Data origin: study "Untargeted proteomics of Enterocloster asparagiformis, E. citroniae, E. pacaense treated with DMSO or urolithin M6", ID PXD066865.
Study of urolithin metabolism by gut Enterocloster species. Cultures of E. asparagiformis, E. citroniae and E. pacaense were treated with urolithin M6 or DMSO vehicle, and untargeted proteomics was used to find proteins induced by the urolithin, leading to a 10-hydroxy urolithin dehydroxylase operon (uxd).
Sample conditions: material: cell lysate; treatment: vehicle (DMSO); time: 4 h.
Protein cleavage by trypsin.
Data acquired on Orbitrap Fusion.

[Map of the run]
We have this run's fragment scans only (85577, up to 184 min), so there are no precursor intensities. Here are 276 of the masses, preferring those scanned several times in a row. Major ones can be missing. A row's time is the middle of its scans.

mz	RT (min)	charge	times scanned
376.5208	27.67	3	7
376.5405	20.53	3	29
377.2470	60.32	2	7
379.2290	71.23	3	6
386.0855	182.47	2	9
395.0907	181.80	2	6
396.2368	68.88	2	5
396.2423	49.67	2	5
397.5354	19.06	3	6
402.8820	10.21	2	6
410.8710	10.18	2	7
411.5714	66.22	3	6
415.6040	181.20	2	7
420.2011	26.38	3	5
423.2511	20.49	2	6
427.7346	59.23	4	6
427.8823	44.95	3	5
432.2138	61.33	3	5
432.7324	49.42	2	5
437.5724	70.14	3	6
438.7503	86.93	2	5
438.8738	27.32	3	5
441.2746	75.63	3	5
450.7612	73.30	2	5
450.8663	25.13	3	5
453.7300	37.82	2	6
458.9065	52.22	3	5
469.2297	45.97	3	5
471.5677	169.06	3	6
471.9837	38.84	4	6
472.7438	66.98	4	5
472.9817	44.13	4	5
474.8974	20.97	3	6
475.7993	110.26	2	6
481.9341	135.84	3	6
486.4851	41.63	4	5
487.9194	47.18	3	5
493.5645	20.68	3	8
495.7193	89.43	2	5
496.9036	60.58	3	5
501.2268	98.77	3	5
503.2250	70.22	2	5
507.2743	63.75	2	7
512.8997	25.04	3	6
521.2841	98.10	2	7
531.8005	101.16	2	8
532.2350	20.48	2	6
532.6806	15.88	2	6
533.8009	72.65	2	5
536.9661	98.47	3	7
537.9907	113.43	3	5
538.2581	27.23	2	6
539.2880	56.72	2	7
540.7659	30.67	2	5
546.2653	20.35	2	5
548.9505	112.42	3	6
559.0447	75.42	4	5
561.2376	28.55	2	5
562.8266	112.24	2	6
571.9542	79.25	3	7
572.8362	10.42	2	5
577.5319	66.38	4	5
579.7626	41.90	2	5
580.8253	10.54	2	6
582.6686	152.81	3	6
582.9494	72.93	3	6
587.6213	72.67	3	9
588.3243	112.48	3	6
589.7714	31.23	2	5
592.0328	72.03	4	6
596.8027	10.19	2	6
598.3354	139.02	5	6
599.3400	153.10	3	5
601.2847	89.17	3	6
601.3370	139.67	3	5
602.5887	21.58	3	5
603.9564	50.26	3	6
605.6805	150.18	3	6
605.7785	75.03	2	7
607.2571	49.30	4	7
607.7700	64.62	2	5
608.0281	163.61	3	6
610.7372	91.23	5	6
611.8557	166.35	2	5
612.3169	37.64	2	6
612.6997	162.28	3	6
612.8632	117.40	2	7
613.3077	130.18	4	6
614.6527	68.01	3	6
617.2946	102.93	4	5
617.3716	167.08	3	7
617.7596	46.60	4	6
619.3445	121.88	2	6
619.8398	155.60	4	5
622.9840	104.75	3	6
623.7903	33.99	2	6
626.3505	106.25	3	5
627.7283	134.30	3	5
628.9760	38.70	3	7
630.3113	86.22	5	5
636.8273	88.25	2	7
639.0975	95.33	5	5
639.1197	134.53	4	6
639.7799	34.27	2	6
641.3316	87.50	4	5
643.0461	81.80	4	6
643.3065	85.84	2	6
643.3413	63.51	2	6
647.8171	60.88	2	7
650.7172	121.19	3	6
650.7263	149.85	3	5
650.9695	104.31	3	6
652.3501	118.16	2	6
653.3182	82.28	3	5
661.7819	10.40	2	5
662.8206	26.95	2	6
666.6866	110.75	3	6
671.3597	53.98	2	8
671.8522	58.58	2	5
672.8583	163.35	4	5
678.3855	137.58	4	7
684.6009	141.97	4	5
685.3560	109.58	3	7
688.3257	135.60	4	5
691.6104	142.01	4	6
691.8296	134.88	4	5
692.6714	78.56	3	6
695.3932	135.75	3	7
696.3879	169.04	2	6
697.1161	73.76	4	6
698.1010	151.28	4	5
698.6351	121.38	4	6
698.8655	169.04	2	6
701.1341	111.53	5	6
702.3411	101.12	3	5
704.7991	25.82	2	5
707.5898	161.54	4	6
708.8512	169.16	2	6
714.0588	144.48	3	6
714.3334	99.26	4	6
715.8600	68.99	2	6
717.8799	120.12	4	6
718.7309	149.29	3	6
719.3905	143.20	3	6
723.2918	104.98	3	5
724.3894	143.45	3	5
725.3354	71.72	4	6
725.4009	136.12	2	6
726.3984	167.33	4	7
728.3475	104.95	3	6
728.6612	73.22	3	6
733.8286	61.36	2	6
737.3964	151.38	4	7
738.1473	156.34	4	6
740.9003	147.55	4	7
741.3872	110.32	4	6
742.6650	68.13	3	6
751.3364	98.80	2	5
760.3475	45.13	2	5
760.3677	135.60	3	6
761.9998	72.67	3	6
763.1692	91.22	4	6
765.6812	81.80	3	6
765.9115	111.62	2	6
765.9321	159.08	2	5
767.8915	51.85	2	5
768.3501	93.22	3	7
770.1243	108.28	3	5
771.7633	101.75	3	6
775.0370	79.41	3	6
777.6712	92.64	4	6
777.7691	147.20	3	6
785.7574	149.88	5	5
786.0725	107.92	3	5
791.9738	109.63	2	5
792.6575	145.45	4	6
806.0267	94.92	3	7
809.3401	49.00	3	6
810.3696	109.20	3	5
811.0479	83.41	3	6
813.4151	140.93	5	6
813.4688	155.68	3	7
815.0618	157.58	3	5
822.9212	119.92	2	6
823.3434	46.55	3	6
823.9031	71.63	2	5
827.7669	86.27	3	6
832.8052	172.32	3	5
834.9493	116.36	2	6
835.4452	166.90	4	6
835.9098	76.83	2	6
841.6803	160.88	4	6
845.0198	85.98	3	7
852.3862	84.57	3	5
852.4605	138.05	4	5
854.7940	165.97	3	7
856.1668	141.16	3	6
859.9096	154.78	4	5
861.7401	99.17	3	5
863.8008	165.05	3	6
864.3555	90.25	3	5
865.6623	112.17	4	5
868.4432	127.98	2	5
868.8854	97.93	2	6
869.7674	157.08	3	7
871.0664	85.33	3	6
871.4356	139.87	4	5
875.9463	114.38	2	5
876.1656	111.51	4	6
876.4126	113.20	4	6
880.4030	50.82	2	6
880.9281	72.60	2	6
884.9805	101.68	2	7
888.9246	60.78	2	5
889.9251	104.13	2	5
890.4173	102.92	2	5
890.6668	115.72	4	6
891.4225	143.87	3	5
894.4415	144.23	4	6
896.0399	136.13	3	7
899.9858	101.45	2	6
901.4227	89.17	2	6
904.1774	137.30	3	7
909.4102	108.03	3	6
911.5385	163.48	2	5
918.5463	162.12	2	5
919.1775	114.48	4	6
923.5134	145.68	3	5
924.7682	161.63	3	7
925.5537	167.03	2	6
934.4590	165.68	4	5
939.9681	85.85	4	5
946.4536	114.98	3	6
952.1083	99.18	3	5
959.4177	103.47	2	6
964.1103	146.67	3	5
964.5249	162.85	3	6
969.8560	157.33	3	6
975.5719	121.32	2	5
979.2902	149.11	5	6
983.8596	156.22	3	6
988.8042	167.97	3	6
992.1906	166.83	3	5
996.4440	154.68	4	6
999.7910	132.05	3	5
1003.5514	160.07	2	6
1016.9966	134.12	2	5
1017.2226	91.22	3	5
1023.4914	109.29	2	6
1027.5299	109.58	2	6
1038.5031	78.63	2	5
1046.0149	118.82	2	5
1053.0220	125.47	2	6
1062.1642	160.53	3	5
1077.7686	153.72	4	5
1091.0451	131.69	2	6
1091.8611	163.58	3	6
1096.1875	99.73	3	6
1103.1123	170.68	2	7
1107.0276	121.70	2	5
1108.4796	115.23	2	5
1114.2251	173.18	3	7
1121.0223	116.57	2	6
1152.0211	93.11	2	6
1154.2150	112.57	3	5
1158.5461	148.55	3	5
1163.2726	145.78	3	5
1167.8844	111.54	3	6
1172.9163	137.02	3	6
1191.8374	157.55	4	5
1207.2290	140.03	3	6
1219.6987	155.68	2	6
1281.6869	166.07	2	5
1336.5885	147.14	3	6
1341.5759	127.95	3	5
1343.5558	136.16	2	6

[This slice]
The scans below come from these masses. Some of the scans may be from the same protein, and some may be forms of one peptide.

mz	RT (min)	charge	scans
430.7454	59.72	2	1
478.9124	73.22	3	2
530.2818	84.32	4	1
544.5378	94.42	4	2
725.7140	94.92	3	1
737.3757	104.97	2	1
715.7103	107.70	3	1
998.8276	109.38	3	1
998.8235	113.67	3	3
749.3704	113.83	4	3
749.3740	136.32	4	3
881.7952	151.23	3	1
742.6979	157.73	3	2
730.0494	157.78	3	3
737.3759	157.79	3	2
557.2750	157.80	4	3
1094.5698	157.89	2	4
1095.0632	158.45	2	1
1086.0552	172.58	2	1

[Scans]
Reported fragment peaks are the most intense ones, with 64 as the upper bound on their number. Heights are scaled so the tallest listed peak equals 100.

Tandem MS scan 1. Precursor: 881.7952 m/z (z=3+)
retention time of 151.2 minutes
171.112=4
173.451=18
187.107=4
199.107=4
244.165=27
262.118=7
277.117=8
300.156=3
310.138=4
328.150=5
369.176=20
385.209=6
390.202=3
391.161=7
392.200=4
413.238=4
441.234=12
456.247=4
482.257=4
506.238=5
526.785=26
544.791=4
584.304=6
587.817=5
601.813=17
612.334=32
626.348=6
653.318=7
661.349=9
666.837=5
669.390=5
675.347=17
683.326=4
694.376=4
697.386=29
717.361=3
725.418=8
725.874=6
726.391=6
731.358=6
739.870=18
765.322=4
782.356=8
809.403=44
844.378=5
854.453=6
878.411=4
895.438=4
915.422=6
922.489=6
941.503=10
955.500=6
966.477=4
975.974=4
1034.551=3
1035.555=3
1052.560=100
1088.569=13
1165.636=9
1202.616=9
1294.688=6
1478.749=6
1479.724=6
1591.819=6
Best hit: unknown

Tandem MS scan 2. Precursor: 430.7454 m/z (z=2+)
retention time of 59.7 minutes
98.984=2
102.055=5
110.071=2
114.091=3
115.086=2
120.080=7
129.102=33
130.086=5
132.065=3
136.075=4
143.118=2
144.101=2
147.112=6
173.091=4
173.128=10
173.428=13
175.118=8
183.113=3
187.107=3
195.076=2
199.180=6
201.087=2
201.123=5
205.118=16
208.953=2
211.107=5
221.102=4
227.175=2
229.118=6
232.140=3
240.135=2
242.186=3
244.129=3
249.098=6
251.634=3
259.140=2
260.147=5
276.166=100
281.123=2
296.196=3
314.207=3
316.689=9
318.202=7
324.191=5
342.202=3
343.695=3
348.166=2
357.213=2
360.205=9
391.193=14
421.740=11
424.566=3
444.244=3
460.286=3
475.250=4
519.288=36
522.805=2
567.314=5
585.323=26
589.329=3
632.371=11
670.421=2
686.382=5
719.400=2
Best hit: (+27.99)-ISIKDTR (confidence 90%)
From: Phosphoenolpyruvate carboxykinase (ATP) (pckA, C0D045, [Clostridium] asparagiforme)
Peak annotations: a1+ (114.091) | y1+ (175.118) | a2+ (201.123) | b2-H2O+ (211.107) | b2+ (229.118) | IK internal (242.186) | KD internal (244.129) | y4-NH3++ (251.634) | y2-NH3+ (259.140) | y4++ (260.147) | y2+ (276.166) | a3+ (314.207) | y5++ (316.689) | b3-H2O+ (324.191) | b3+ (342.202) | IKD internal (357.213) | y6++ (360.205) | y3+ (391.193) | precursor-H2O++ (421.740) | SIKD internal (444.244) | y4+ (519.288) | b5-H2O+ (567.314) | b5+ (585.323) | y5+ (632.371) | y6+ (719.400)

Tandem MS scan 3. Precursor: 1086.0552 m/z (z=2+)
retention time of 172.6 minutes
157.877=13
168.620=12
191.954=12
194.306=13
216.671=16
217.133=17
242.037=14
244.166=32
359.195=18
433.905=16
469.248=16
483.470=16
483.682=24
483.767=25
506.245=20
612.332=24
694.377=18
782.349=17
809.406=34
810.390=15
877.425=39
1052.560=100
Best hit: (-17.03)-QLPFFNFEIPTELPGVDPK (confidence 90%)
From: Phosphoenolpyruvate carboxykinase (ATP) (pckA, C0D045, [Clostridium] asparagiforme)
Peak annotations: y2+ (244.166) | y3+ (359.195) | b4+ (469.248) | y6+ (612.332) | PFFNFE internal (782.349) | b7+ (877.425) | y10+ (1052.560)

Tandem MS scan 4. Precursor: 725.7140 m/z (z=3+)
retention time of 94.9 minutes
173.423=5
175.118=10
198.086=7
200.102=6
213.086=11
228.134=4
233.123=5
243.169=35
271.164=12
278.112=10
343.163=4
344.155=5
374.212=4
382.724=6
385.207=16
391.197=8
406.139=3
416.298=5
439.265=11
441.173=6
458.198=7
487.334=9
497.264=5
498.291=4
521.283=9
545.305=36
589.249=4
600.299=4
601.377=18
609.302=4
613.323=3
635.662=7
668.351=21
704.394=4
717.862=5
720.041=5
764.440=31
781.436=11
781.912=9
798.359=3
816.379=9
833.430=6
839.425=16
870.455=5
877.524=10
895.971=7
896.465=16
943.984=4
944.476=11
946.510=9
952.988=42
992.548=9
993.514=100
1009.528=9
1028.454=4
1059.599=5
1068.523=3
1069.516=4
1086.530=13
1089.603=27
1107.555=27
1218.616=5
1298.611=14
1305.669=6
Best hit: none found

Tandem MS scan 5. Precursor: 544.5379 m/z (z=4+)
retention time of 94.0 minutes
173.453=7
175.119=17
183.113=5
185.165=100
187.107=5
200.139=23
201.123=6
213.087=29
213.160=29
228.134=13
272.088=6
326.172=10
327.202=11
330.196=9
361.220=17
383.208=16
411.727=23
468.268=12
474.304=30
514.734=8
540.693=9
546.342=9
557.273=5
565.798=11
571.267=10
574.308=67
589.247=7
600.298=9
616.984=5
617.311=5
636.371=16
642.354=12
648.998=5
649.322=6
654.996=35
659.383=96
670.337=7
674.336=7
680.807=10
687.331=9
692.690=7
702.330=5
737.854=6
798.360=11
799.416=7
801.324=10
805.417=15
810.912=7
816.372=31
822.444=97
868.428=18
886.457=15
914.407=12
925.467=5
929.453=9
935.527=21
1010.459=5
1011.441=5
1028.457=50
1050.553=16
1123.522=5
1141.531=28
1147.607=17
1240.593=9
Best hit: VINLDKESEPDIYNAIK(+58.01)R (confidence 75%) or something else (confidence 25%)
From: Phosphoenolpyruvate carboxykinase (ATP) (pckA, C0D045, [Clostridium] asparagiforme), if the peptide is right
Peak annotations: y1+ (175.119) | a2+ (185.165) | IN-CO internal (200.139) | PD internal (213.087) | b2+ (213.160) | IN internal (228.134) | PDI internal (326.172) | b3+ (327.202) | y5++ (330.196) | y2+ (361.220) | y9+++ (383.208) | y6++ (411.727) | y7++ (468.268) | y3+ (474.304) | y9-NH3++ (565.798) | y9++ (574.308) | y15+++ (616.984) | y5-NH3+ (642.354) | y16+++ (654.996) | y5+ (659.383) | y17+++ (692.690) | y12-H2O++ (737.854) | y6-NH3+ (805.417) | y13++ (810.912) | y6+ (822.444) | y14++ (868.428) | y7+ (935.527) | y8+ (1050.553) | y9+ (1147.607) | b11+ (1240.593)

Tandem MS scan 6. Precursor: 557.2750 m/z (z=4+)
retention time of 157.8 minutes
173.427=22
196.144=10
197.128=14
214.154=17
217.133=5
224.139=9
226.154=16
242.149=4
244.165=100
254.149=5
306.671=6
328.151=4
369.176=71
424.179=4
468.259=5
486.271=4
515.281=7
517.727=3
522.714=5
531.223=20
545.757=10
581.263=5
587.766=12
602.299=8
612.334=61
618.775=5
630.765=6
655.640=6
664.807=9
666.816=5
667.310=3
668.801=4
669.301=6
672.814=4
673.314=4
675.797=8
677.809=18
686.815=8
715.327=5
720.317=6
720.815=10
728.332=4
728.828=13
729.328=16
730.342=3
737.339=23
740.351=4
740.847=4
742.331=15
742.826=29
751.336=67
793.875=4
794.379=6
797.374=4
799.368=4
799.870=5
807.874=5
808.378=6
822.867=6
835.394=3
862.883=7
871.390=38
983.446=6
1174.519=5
Best hit: QLPFFNFEIPTELPGVDPK with a calcium ion in place of two protons (+37.947 Da); the site is not settled (confidence 90%)
From: Phosphoenolpyruvate carboxykinase (ATP) (pckA, C0D045, [Clostridium] asparagiforme)
Peak annotations: a2+ (214.154) | b2-H2O+ (224.139) | y2-H2O+ (226.154) | b2+ (242.149) | y2+ (244.165) | PGV internal (254.149) | y6++ (306.671) | PTE internal (328.151) | PGVD internal (369.176) | b4-H2O+ (468.259) | b4+ (486.271) | y5+ (515.281) | y6+ (612.334) | y12++ (666.816) | y13++ (740.351) | y13++ isotope (740.847) | y14++ (797.374) | b9+ (1174.519)

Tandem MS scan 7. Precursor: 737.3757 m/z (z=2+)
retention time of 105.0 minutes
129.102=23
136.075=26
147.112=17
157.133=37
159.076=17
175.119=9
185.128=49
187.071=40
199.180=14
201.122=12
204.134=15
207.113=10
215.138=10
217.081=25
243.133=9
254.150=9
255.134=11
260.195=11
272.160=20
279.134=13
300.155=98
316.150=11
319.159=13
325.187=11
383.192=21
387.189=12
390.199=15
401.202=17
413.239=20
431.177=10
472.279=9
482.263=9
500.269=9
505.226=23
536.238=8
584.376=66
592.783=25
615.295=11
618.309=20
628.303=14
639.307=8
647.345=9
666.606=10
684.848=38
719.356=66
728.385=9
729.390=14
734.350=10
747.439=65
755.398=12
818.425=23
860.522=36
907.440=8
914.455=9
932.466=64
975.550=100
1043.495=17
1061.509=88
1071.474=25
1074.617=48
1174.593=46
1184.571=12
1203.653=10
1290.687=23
Best hit: DALLENVTLDADGK (confidence 99%)
From: Phosphoenolpyruvate carboxykinase (ATP) (pckA, C0D045, [Clostridium] asparagiforme)
Peak annotations: y1-H2O+ (129.102) | y1+ (147.112) | a2+ (159.076) | b2+ (187.071) | VT internal (201.122) | y2+ (204.134) | TL internal (215.138) | LE internal (243.133) | a3+ (272.160) | b3+ (300.155) | y3+ (319.159) | y4+ (390.199) | y8-NH3++ (401.202) | b4+ (413.239) | y5+ (505.226) | y6+ (618.309) | y7+ (719.356) | b7+ (755.398) | y8+ (818.425) | y9-H2O+ (914.455) | y9+ (932.466) | y10-H2O+ (1043.495) | y10+ (1061.509) | y11+ (1174.593)
Likely interfering peptide: LASEVDIYPQVLK [z=2] - b2+ (185.128) | y2+ (260.195) | b5+ (500.269) | y5+ (584.376) | b6+ (615.295) | b7+ (728.385) | y6+ (747.439) | y7+ (860.522) | y8+ (975.550) | y9+ (1074.617) | y10+ (1203.653) | y11+ (1290.687)

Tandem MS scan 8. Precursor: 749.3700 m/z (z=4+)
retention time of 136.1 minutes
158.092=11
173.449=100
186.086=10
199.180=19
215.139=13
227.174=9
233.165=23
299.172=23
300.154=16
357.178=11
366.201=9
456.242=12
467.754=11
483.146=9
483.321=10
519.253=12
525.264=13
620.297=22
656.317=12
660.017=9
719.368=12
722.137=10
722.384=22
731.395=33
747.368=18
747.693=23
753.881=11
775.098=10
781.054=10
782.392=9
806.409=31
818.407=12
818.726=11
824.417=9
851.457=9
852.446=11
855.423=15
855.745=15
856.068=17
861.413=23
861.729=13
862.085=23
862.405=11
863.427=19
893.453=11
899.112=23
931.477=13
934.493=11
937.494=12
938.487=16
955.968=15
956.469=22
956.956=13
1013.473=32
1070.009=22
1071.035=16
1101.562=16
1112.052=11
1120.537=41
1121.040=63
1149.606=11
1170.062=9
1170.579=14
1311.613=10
Best hit: DALLENVTLDADGKIDFDDKSVTENTR (confidence 95%)
From: Phosphoenolpyruvate carboxykinase (ATP) (pckA, C0D045, [Clostridium] asparagiforme)
Peak annotations: y1-NH3+ (158.092) | b3+ (300.154) | LEN internal (357.178) | LENV internal (456.242) | y8++ (467.754) | y4+ (519.253) | y9++ (525.264) | y5+ (620.297) | b6+ (656.317) | y6+ (719.368) | y20+++ (747.368) | y7+ (806.409) | y22+++ (818.407) | y23+++ (861.413) | y24+++ (899.112) | y8+ (934.493) | y17++ (955.968) | y17++ isotope (956.469) | y18++ (1013.473) | y19++ (1070.009) | y20++ (1120.537) | y20++ isotope (1121.040) | y21++ (1170.062) | y11+ (1311.613)

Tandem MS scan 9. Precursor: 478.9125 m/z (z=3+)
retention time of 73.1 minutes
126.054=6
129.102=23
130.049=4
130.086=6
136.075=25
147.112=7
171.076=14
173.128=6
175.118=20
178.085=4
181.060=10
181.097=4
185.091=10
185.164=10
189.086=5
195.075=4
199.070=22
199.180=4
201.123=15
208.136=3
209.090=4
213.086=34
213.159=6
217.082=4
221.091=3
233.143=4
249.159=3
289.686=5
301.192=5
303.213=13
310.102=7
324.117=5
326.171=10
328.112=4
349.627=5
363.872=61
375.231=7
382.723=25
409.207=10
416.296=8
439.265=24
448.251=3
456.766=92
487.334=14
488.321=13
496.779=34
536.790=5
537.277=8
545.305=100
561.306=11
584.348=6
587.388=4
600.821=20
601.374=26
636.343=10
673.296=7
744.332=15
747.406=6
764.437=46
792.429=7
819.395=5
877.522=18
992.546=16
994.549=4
Best hit: ESEPDIYNAIKR (confidence 99%)
From: Phosphoenolpyruvate carboxykinase (ATP) (pckA, C0D045, [Clostridium] asparagiforme)
Peak annotations: immonium Y (136.075) | y1+ (175.118) | PD-CO internal (185.091) | a2+ (189.086) | b2-H2O+ (199.070) | PD internal (213.086) | b2+ (217.082) | y5++ (301.192) | y2+ (303.213) | PDI internal (326.171) | b3-H2O+ (328.112) | y9+++ (363.872) | y6++ (382.723) | y3+ (416.296) | y7++ (439.265) | y4+ (487.334) | y8++ (496.779) | y9-NH3++ (536.790) | y9++ (545.305) | y5-NH3+ (584.348) | y10-H2O++ (600.821) | y5+ (601.374) | y6-NH3+ (747.406) | y6+ (764.437) | y7+ (877.522) | y8+ (992.546)

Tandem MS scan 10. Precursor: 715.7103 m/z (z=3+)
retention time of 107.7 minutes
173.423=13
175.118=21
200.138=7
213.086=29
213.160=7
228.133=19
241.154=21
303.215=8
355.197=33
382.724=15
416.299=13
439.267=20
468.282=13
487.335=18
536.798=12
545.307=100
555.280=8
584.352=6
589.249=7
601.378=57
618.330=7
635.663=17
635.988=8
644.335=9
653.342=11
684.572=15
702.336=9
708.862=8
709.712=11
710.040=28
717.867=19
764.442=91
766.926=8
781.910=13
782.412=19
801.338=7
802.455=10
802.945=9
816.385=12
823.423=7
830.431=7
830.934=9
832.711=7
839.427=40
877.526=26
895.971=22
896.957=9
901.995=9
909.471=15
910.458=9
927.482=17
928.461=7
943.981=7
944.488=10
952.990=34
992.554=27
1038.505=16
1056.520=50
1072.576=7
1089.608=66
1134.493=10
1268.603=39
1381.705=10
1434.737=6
Against scan 9, this peptide measures about 710.39 Da heavier. Shared peaks include that scan's y4+, y5+, y6+, y6++, y7+, y7++, y8+ and y9++. Shifted by that mass: scan 9's b2+ to 927.482 (b8+ here).
Best hit: (+27.99)-VINLDKESEPDIYNAIKR (confidence 90%)
From: Phosphoenolpyruvate carboxykinase (ATP) (pckA, C0D045, [Clostridium] asparagiforme)
Peak annotations: y1+ (175.118) | y3-NH3++ (200.138) | PD internal (213.086) | a2+ (213.160) | IN internal (228.133) | b2+ (241.154) | y2+ (303.215) | b3+ (355.197) | y6++ (382.724) | y3+ (416.299) | y7++ (439.267) | b4+ (468.282) | y4+ (487.335) | y9-NH3++ (536.798) | y9++ (545.307) | y5-NH3+ (584.352) | y5+ (601.378) | y16+++ (635.663) | y11-H2O++ (644.335) | y11++ (653.342) | y12-H2O++ (708.862) | precursor-H2O+++ (709.712) | precursor-NH3+++ (710.040) | y12++ (717.867) | y6+ (764.442) | y13++ (781.910) | y13++ isotope (782.412) | b7-NH3+ (823.423) | y14++ (839.427) | y7+ (877.526) | y15++ (895.971) | b8-H2O+ (909.471) | b8-NH3+ (910.458) | b8+ (927.482) | y16-H2O++ (943.981) | y16-NH3++ (944.488) | y16++ (952.990) | y8+ (992.554) | b9-H2O+ (1038.505) | b9+ (1056.520) | y9-NH3+ (1072.576) | y9+ (1089.608) | b11+ (1268.603) | y12+ (1434.737)

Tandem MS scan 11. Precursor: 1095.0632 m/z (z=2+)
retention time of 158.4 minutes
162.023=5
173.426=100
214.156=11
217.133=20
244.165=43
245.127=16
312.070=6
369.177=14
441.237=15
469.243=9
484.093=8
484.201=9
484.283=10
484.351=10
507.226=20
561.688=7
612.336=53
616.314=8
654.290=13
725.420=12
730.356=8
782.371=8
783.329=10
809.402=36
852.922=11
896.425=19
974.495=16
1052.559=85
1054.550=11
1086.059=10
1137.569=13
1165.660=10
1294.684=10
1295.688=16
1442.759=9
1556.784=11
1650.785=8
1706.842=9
Compared with scan 3, the neutral mass is about 18.02 Da heavier. Recurring here: that scan's y2+, y6+ and y10+.
Best hit: QLPFFN(+0.98)FEIPTELPGVDPK (confidence 75%) or something else (confidence 25%)
From: Phosphoenolpyruvate carboxykinase (ATP) (pckA, C0D045, [Clostridium] asparagiforme), if the peptide is right
Peak annotations: a2+ (214.156) | PF-CO internal (217.133) | y2+ (244.165) | PF internal (245.127) | PGVD internal (369.177) | y4-NH3+ (441.237) | b4-NH3+ (469.243) | PFFN(+0.98) internal (507.226) | y6+ (612.336) | b5-NH3+ (616.314) | PFFN(+0.98)F internal (654.290) | y7+ (725.420) | b6-H2O+ (730.356) | y17++ (974.495) | y10+ (1052.559) | precursor-H2O++ (1086.059) | b9+ (1137.569) | y11+ (1165.660) | y12+ (1294.684) | y12+ isotope (1295.688) | y14+ (1556.784)

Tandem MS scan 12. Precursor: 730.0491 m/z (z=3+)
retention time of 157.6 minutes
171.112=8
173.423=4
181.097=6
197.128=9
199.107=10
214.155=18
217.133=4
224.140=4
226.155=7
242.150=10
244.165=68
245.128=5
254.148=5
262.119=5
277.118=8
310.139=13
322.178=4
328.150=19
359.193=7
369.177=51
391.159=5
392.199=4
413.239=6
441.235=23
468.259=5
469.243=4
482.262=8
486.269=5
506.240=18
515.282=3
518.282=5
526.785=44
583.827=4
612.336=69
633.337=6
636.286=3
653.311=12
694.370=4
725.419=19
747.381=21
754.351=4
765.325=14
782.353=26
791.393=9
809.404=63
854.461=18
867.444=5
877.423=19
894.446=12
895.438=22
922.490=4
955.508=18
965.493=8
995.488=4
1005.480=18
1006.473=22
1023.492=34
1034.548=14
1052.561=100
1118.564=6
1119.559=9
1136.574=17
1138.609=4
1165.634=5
Against scan 3, the neutral mass is about 17.03 Da heavier. Shared peaks include that scan's y2+, y3+, y6+ and y10+. Shifted by that mass: that scan's b4+ to 486.269, b7+ to 894.446.
Best hit: QLPFFNFEIPTELPGVDPK (confidence 99%)
From: Phosphoenolpyruvate carboxykinase (ATP) (pckA, C0D045, [Clostridium] asparagiforme)
Peak annotations: PT-CO internal (171.112) | PT-H2O internal (181.097) | PT internal (199.107) | a2+ (214.155) | PF-CO internal (217.133) | b2-H2O+ (224.140) | y2-H2O+ (226.155) | b2+ (242.150) | y2+ (244.165) | PF internal (245.128) | PGV internal (254.148) | FN internal (262.119) | FE internal (277.118) | PTE-H2O internal (310.139) | b3-NH3+ (322.178) | PTE internal (328.150) | y3+ (359.193) | PGVD internal (369.177) | NFE internal (391.159) | PFF internal (392.199) | y4-NH3+ (441.235) | b4-H2O+ (468.259) | b4-NH3+ (469.243) | b4+ (486.269) | PFFN internal (506.240) | y5+ (515.282) | y10++ (526.785) | y6+ (612.336) | b5+ (633.337) | PFFNF internal (653.311) | y7+ (725.419) | b6+ (747.381) | PFFNFE internal (782.353) | y8+ (854.461) | b7-NH3+ (877.423) | b7+ (894.446) | y9+ (955.508) | y17-NH3++ (965.493) | b8-H2O+ (1005.480) | b8-NH3+ (1006.473) | b8+ (1023.492) | y10-H2O+ (1034.548) | y10+ (1052.561) | b9-H2O+ (1118.564) | b9-NH3+ (1119.559) | b9+ (1136.574) | y11+ (1165.634)

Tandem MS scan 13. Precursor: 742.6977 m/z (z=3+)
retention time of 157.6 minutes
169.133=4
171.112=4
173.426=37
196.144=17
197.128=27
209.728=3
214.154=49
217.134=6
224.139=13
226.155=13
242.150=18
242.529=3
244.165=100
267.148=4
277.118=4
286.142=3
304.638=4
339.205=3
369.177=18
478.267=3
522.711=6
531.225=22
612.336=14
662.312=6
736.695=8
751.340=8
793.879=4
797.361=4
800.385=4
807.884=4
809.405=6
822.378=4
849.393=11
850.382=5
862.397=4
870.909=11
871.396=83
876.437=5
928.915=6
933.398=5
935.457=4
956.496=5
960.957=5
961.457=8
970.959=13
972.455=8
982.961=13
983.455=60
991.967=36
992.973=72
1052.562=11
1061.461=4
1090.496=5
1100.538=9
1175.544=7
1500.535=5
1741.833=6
Best hit: QLPFFNFEIPTELPGVDPK with a calcium ion in place of two protons (+37.947 Da); the site is not settled (confidence 40%) or something else (confidence 60%)
From: Phosphoenolpyruvate carboxykinase (ATP) (pckA, C0D045, [Clostridium] asparagiforme), if the peptide is right
Peak annotations: a2+ (214.154) | b2-H2O+ (224.139) | y2-H2O+ (226.155) | b2+ (242.150) | y2+ (244.165) | b3+ (339.205) | PGVD internal (369.177) | y9++ (478.267) | y6+ (612.336) | precursor-H2O+++ (736.695) | y15-NH3++ (862.397) | y15++ (870.909) | b7-H2O+ (876.437) | y17++ (992.973) | y10+ (1052.562)

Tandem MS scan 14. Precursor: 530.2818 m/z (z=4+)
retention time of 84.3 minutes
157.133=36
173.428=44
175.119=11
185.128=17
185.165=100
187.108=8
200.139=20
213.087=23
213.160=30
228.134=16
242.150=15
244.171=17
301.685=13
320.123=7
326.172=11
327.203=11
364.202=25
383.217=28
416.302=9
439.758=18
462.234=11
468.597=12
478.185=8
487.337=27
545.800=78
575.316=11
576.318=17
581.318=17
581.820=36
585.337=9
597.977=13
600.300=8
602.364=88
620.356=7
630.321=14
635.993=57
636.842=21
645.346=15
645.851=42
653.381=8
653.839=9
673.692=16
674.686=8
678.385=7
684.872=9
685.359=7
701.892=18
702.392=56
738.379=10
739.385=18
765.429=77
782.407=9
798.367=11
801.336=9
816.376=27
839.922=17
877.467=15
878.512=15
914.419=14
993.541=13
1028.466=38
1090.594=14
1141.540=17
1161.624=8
Compared with scan 10, this peptide measures about 27.01 Da lighter. Shared peaks include scan 10's y1+, y3+ and y4+.
Best hit: VINLDKESEPDIYN(+0.98)AIKR (confidence 99%)
From: Phosphoenolpyruvate carboxykinase (ATP) (pckA, C0D045, [Clostridium] asparagiforme)
Peak annotations: AI-CO internal (157.133) | y1+ (175.119) | AI internal (185.128) | a2+ (185.165) | y3-NH3++ (200.139) | PD internal (213.087) | b2+ (213.160) | IN internal (228.134) | y4++ (244.171) | y5++ (301.685) | PDI internal (326.172) | b3+ (327.203) | y9+++ (364.202) | y6++ (383.217) | y3+ (416.302) | y7++ (439.758) | y4+ (487.337) | y9++ (545.800) | y5-NH3+ (585.337) | y15+++ (597.977) | y5+ (602.364) | y16+++ (635.993) | y11++ (653.839) | y17+++ (673.692) | y6+ (765.429) | y13++ (782.407) | y14++ (839.922) | y7+ (878.512) | y8+ (993.541) | y9+ (1090.594)

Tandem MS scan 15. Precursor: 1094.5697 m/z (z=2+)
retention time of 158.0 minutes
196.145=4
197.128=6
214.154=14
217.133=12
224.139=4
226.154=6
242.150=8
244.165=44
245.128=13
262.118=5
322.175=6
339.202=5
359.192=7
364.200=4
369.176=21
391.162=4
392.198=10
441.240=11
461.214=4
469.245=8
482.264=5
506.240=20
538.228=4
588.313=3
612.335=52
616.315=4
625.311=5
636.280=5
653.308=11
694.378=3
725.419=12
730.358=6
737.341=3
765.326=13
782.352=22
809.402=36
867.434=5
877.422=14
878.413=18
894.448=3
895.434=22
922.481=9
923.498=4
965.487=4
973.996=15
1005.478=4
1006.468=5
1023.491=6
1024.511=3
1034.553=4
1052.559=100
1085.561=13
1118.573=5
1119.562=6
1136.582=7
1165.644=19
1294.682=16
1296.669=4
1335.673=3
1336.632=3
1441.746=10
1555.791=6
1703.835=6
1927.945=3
Same neutral mass as scan 12, at another charge and at about the same time. Recurring here: scan 12's b8+, b9+, y2+, y3+, y6+, y7+, y10+ and y11+.
Best hit: QLPFFNFEIPTELPGVDPK (confidence 99%)
From: Phosphoenolpyruvate carboxykinase (ATP) (pckA, C0D045, [Clostridium] asparagiforme)
Peak annotations: a2+ (214.154) | PF-CO internal (217.133) | b2-H2O+ (224.139) | y2-H2O+ (226.154) | b2+ (242.150) | y2+ (244.165) | PF internal (245.128) | FN internal (262.118) | b3-NH3+ (322.175) | b3+ (339.202) | y3+ (359.192) | PGVD internal (369.176) | NFE internal (391.162) | PFF internal (392.198) | b4-NH3+ (469.245) | PFFN internal (506.240) | FNFE internal (538.228) | y6+ (612.335) | b5-NH3+ (616.315) | PFFNF internal (653.308) | y7+ (725.419) | b6-NH3+ (730.358) | PFFNFE internal (782.352) | b7-NH3+ (877.422) | b7+ (894.448) | y17-NH3++ (965.487) | y17++ (973.996) | b8-H2O+ (1005.478) | b8-NH3+ (1006.468) | b8+ (1023.491) | y10-H2O+ (1034.553) | y10+ (1052.559) | precursor-H2O++ (1085.561) | b9-H2O+ (1118.573) | b9+ (1136.582) | y11+ (1165.644) | y12+ (1294.682) | y13+ (1441.746) | y14+ (1555.791) | b17-NH3+ (1927.945)

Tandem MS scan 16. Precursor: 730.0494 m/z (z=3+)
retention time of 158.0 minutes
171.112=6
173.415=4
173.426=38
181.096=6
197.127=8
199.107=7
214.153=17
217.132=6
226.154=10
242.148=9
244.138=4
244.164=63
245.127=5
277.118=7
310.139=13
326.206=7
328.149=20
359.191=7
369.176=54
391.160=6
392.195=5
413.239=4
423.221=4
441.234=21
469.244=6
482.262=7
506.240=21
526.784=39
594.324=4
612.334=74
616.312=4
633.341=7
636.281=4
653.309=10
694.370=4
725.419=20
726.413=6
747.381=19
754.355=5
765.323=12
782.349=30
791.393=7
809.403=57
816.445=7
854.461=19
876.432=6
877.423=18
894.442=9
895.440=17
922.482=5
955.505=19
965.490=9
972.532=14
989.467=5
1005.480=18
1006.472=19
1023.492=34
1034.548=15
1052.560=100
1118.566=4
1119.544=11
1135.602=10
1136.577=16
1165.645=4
The same precursor as scan 12 and at about the same time. Recurring here: that scan's y3+, y6+, y7+, y8+, y9+, y10+, y10++ and y11+.
Best hit: QLPFFNFEIPTELPGVDPK (confidence 99%)
From: Phosphoenolpyruvate carboxykinase (ATP) (pckA, C0D045, [Clostridium] asparagiforme)
Peak annotations: PT-CO internal (171.112) | PT-H2O internal (181.096) | PT internal (199.107) | a2+ (214.153) | PF-CO internal (217.132) | y2-H2O+ (226.154) | b2+ (242.148) | y2+ (244.164) | PF internal (245.127) | FE internal (277.118) | PTE-H2O internal (310.139) | PTE internal (328.149) | y3+ (359.191) | PGVD internal (369.176) | NFE internal (391.160) | PFF internal (392.195) | y4-NH3+ (441.234) | b4-NH3+ (469.244) | PFFN internal (506.240) | y10++ (526.784) | y6-H2O+ (594.324) | y6+ (612.334) | b5-NH3+ (616.312) | b5+ (633.341) | PFFNF internal (653.309) | y7+ (725.419) | b6+ (747.381) | PFFNFE internal (782.349) | y8+ (854.461) | b7-H2O+ (876.432) | b7-NH3+ (877.423) | b7+ (894.442) | y9+ (955.505) | y17-NH3++ (965.490) | b8-H2O+ (1005.480) | b8-NH3+ (1006.472) | b8+ (1023.492) | y10-H2O+ (1034.548) | y10+ (1052.560) | b9-H2O+ (1118.566) | b9-NH3+ (1119.544) | b9+ (1136.577) | y11+ (1165.645)

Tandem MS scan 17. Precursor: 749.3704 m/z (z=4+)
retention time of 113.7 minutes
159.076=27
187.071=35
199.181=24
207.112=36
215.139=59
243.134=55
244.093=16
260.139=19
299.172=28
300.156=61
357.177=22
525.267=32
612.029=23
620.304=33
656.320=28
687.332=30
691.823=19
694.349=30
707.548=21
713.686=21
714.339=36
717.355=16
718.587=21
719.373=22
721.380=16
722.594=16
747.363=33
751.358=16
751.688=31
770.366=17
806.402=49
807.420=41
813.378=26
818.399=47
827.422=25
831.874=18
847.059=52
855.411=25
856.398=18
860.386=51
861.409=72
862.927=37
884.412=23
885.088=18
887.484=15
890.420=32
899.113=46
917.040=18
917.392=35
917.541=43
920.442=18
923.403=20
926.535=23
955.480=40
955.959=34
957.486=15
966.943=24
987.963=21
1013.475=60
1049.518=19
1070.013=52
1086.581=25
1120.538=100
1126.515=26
The same precursor as scan 8, but 22 min earlier. Shared peaks include that scan's y17++, y18++, y19++, y20++, y20+++, y22+++, y23+++ and y24+++.
Best hit: DALLENVTLDADGKIDFDDKSVTENTR (confidence 99%)
From: Phosphoenolpyruvate carboxykinase (ATP) (pckA, C0D045, [Clostridium] asparagiforme)
Peak annotations: a2+ (159.076) | b2+ (187.071) | TL internal (215.139) | LE internal (243.134) | EN internal (244.093) | b3+ (300.156) | LEN internal (357.177) | y9++ (525.267) | y5+ (620.304) | b6+ (656.320) | y19+++ (713.686) | y6+ (719.373) | y20+++ (747.363) | y13++ (770.366) | y7+ (806.402) | y22+++ (818.399) | y23+++ (861.409) | y15++ (862.927) | y24+++ (899.113) | y16++ (920.442) | y17++ (955.959) | y18++ (1013.475) | y9+ (1049.518) | y19++ (1070.013) | y20++ (1120.538)

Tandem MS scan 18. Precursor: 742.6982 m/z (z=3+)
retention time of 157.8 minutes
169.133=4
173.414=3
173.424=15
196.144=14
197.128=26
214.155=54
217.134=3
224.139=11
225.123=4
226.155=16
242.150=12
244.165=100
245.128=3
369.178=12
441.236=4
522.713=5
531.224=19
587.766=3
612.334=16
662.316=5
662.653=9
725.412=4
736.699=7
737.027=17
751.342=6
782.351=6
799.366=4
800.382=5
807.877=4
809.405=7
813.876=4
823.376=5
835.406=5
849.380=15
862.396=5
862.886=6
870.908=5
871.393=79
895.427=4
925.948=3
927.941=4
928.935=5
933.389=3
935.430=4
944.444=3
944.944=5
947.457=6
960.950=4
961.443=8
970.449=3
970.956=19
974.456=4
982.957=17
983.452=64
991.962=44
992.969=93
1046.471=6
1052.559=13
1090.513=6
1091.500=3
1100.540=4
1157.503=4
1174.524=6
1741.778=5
Best hit: QLPFFNFEIPTELPGVDPK plus a calcium ion in place of two protons (+37.947 Da), site not determined (confidence 40%) or something else (confidence 60%)
From: Phosphoenolpyruvate carboxykinase (ATP) (pckA, C0D045, [Clostridium] asparagiforme), if the peptide is right
Peak annotations: a2+ (214.155) | PF-CO internal (217.134) | b2-H2O+ (224.139) | b2-NH3+ (225.123) | y2-H2O+ (226.155) | b2+ (242.150) | y2+ (244.165) | PF internal (245.128) | PGVD internal (369.178) | y4-NH3+ (441.236) | y6+ (612.334) | y17+++ (662.316) | y17+++ isotope (662.653) | y7+ (725.412) | precursor-H2O+++ (736.699) | precursor-NH3+++ (737.027) | y15-NH3++ (862.396) | y15++ (870.908) | y16-H2O++ (935.430) | y16++ (944.444) | y16++ isotope (944.944) | y17++ (992.969) | y10+ (1052.559) | b9-NH3+ (1157.503) | b9+ (1174.524)

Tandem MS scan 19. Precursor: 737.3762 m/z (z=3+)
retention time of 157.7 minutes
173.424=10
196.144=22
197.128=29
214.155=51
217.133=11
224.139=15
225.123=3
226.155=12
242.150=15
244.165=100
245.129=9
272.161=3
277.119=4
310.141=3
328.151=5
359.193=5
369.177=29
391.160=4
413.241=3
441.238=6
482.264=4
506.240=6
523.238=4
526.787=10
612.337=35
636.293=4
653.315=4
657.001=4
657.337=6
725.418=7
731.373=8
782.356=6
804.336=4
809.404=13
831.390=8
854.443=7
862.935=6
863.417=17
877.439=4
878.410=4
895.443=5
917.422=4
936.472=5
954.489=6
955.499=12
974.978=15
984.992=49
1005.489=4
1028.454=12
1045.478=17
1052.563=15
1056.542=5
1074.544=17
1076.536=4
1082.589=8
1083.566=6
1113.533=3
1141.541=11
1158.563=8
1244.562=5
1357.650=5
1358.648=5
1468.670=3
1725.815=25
Compared with scan 16, this peptide measures about 21.98 Da heavier. Recurring here: that scan's b2+, y2+, y3+, y6+, y7+, y9+, y10+ and y10++. Shifted by that mass: that scan's b8+ to 1045.478, b9+ to 1158.563.
Best hit: QLPFFNFEIPTELPGVDPK and a sodium ion in place of a proton (+21.982 Da), position not fixed by the fragments (confidence 90%)
From: Phosphoenolpyruvate carboxykinase (ATP) (pckA, C0D045, [Clostridium] asparagiforme)
Peak annotations: a2+ (214.155) | PF-CO internal (217.133) | b2-H2O+ (224.139) | b2-NH3+ (225.123) | y2-H2O+ (226.155) | b2+ (242.150) | y2+ (244.165) | PF internal (245.129) | PTE-H2O internal (310.141) | PTE internal (328.151) | y3+ (359.193) | PGVD internal (369.177) | y4-NH3+ (441.238) | PFFN internal (506.240) | y10++ (526.787) | y6+ (612.337) | y17+++ (657.001) | y17+++ isotope (657.337) | y7+ (725.418) | precursor-H2O+++ (731.373) | PFFNFE(+21.98) internal (804.336) | y15++ (862.935) | b7-NH3+ (877.439) | y16++ (936.472) | y9+ (955.499) | y17++ (984.992) | b8-NH3+ (1028.454) | b8+ (1045.478) | y10+ (1052.563) | b9-NH3+ (1141.541) | b9+ (1158.563) | b12-NH3+ (1468.670)

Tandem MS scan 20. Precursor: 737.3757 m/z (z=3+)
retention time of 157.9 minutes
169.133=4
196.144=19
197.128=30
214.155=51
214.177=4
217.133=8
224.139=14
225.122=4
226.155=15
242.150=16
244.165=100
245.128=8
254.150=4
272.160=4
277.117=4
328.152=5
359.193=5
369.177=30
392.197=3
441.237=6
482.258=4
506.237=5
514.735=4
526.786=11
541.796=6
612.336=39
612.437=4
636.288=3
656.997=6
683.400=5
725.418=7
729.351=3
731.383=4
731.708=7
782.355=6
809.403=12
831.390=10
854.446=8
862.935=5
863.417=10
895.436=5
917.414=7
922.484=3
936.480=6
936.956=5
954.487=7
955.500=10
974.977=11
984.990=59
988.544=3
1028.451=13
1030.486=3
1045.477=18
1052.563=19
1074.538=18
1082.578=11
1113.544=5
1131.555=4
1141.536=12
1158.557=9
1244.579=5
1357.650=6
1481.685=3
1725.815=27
The same precursor as scan 19 and at about the same time. The peaks in common include that scan's y6+, y7+, y9+, y10+, y10++, y15++, y17++ and y17+++.
Best hit: QLPFFNFEIPTELPGVDPK + a sodium ion in place of a proton (+21.982 Da) (site open) (confidence 90%)
From: Phosphoenolpyruvate carboxykinase (ATP) (pckA, C0D045, [Clostridium] asparagiforme)
Peak annotations: a2+ (214.155) | PF-CO internal (217.133) | b2-H2O+ (224.139) | b2-NH3+ (225.122) | y2-H2O+ (226.155) | b2+ (242.150) | y2+ (244.165) | PF internal (245.128) | PGV internal (254.150) | PTE internal (328.152) | y3+ (359.193) | PGVD internal (369.177) | PFF internal (392.197) | y4-NH3+ (441.237) | PFFN internal (506.237) | y10++ (526.786) | y6+ (612.336) | y17+++ (656.997) | y7+ (725.418) | precursor-NH3+++ (731.708) | y15++ (862.935) | y9+ (955.500) | y17++ (984.990) | b8-NH3+ (1028.451) | b8+ (1045.477) | y10+ (1052.563) | b9-NH3+ (1141.536) | b9+ (1158.557)

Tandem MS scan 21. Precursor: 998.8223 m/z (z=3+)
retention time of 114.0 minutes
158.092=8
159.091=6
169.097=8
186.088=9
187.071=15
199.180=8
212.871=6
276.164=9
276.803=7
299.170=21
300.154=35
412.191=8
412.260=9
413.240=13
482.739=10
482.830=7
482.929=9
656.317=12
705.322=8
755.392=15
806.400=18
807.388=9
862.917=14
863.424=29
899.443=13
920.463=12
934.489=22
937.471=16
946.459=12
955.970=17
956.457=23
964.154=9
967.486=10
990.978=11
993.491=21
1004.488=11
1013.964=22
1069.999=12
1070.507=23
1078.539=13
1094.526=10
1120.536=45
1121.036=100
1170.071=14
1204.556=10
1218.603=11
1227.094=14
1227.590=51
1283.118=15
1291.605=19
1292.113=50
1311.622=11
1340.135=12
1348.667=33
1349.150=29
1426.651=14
Same neutral mass as scan 8, in a different charge state, but 22 min earlier. Shared peaks include scan 8's b6+, y7+, y8+, y11+, y17++, y19++, y20++ and y21++.
Best hit: DALLENVTLDADGKIDFDDKSVTENTR (confidence 99%)
From: Phosphoenolpyruvate carboxykinase (ATP) (pckA, C0D045, [Clostridium] asparagiforme)
Peak annotations: y1-NH3+ (158.092) | b2+ (187.071) | y2+ (276.164) | b3+ (300.154) | b4+ (413.240) | b6+ (656.317) | y12-NH3++ (705.322) | b7+ (755.392) | y7+ (806.400) | y15++ (862.917) | y8+ (934.489) | y17++ (955.970) | y19++ (1069.999) | y19++ isotope (1070.507) | y20++ (1120.536) | y20++ isotope (1121.036) | y21++ (1170.071) | y22-NH3++ (1218.603) | y22++ (1227.094) | y23-NH3++ (1283.118) | y23++ (1291.605) | y23++ isotope (1292.113) | y11+ (1311.622) | y12+ (1426.651)

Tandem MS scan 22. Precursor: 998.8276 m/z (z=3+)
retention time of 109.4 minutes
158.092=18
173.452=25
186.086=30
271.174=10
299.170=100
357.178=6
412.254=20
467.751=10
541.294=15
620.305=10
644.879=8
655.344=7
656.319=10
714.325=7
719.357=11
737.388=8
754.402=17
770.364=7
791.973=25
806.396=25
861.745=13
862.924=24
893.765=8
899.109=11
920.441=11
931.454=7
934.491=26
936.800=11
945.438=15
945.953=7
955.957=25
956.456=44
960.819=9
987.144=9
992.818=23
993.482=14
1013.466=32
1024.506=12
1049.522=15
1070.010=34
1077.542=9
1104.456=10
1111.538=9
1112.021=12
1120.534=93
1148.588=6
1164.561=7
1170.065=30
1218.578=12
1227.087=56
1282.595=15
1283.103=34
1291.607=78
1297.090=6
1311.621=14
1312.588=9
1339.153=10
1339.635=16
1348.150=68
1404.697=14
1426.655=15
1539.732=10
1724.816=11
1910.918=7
Best hit: NALLENVTLDADGKIDFDDKSVTENTR with an M+1 precursor (confidence 90%)
From: Phosphoenolpyruvate carboxykinase (ATP) (pckA, A0A3E2VHP9, Enterocloster citroniae)
Peak annotations: a2+ (158.092) | b2+ (186.086) | a3+ (271.174) | b3+ (299.170) | LEN internal (357.178) | b4+ (412.254) | y8++ (467.751) | b5+ (541.294) | y5+ (620.305) | b6+ (655.344) | y11++ (656.319) | y6+ (719.357) | b7-NH3+ (737.388) | b7+ (754.402) | y13++ (770.364) | y7+ (806.396) | y15++ (862.924) | y24+++ (899.109) | y16++ (920.441) | y8+ (934.491) | y25+++ (936.800) | y17++ (955.957) | y17++ isotope (956.456) | precursor-NH3+++ (992.818) | y18++ (1013.466) | y9+ (1049.522) | y19++ (1070.010) | y20-H2O++ (1111.538) | y20-NH3++ (1112.021) | y20++ (1120.534) | y10+ (1164.561) | y21++ (1170.065) | y22-NH3++ (1218.578) | y22++ (1227.087) | y23-H2O++ (1282.595) | y23-NH3++ (1283.103) | y23++ (1291.607) | y11+ (1311.621) | y24-H2O++ (1339.153) | y24-NH3++ (1339.635) | y24++ (1348.150) | y25++ (1404.697) | y12+ (1426.655) | y13+ (1539.732) | y15+ (1724.816) | y17+ (1910.918)

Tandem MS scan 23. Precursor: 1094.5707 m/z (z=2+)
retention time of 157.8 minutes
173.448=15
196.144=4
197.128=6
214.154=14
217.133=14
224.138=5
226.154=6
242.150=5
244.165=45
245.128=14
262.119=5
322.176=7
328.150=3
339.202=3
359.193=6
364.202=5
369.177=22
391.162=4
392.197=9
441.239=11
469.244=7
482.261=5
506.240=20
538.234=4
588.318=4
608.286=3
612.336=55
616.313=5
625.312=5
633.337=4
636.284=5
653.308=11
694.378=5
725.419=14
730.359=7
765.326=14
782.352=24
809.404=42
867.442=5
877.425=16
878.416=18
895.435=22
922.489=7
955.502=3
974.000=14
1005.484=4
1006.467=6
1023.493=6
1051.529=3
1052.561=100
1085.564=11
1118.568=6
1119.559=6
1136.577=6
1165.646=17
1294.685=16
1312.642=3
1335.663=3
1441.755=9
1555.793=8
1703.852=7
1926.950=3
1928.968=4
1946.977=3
Same neutral mass as scan 16, in a different charge state and at about the same time. Shared peaks include that scan's b9+, y2+, y3+, y6+, y7+, y9+, y10+ and y11+.
Best hit: QLPFFNFEIPTELPGVDPK (confidence 99%)
From: Phosphoenolpyruvate carboxykinase (ATP) (pckA, C0D045, [Clostridium] asparagiforme)
Peak annotations: a2+ (214.154) | PF-CO internal (217.133) | b2-H2O+ (224.138) | y2-H2O+ (226.154) | b2+ (242.150) | y2+ (244.165) | PF internal (245.128) | FN internal (262.119) | b3-NH3+ (322.176) | PTE internal (328.150) | b3+ (339.202) | y3+ (359.193) | PGVD internal (369.177) | NFE internal (391.162) | PFF internal (392.197) | b4-NH3+ (469.244) | PFFN internal (506.240) | y6+ (612.336) | b5-NH3+ (616.313) | b5+ (633.337) | PFFNF internal (653.308) | y7+ (725.419) | b6-NH3+ (730.359) | PFFNFE internal (782.352) | b7-NH3+ (877.425) | y9+ (955.502) | y17++ (974.000) | b8-H2O+ (1005.484) | b8-NH3+ (1006.467) | b8+ (1023.493) | y10+ (1052.561) | precursor-H2O++ (1085.564) | b9-H2O+ (1118.568) | b9-NH3+ (1119.559) | b9+ (1136.577) | y11+ (1165.646) | y12+ (1294.685) | y13+ (1441.755) | y14+ (1555.793) | b17-H2O+ (1926.950) | y17-H2O+ (1928.968) | y17+ (1946.977)

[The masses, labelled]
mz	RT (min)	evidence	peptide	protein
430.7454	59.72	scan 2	(+27.99)-ISIKDTR	pckA
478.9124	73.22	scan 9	ESEPDIYNAIKR	pckA
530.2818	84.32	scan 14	VINLDKESEPDIYN(+0.98)AIKR	pckA
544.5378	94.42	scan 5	VINLDKESEPDIYNAIK(+58.01)R (uncertain)	pckA, if the peptide is right
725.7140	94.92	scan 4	not assigned	-
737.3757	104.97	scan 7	DALLENVTLDADGK	pckA
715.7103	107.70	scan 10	(+27.99)-VINLDKESEPDIYNAIKR	pckA
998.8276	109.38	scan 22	NALLENVTLDADGKIDFDDKSVTENTR with an M+1 precursor	pckA
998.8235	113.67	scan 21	DALLENVTLDADGKIDFDDKSVTENTR	pckA
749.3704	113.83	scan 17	DALLENVTLDADGKIDFDDKSVTENTR	pckA
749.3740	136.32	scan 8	DALLENVTLDADGKIDFDDKSVTENTR	pckA
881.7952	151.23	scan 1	not assigned	-
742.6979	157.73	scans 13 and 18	QLPFFNFEIPTELPGVDPK, carrying a calcium ion in place of two protons (+37.947 Da) at an undetermined site (only a guess)	pckA, if the peptide is right
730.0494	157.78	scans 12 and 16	QLPFFNFEIPTELPGVDPK	pckA
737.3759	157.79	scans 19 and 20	QLPFFNFEIPTELPGVDPK plus a sodium ion in place of a proton (+21.982 Da), site not determined	pckA
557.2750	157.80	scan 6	QLPFFNFEIPTELPGVDPK plus a calcium ion in place of two protons (+37.947 Da), site not determined	pckA
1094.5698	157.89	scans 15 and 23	QLPFFNFEIPTELPGVDPK	pckA
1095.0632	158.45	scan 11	QLPFFN(+0.98)FEIPTELPGVDPK (uncertain)	pckA, if the peptide is right
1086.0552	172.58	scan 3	(-17.03)-QLPFFNFEIPTELPGVDPK	pckA

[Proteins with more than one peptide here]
- Scans 2, 3, 6, 7, 8, 9, 10, 12, 14, 15, 16, 17, 19, 20, 21 and 23: 6 peptides of Phosphoenolpyruvate carboxykinase (ATP) (pckA, C0D045, [Clostridium] asparagiforme). These scans cover residues 283-327, 444-450 and 468-486 of its 534 residues. Scans 5, 11, 13 and 18 may belong here too.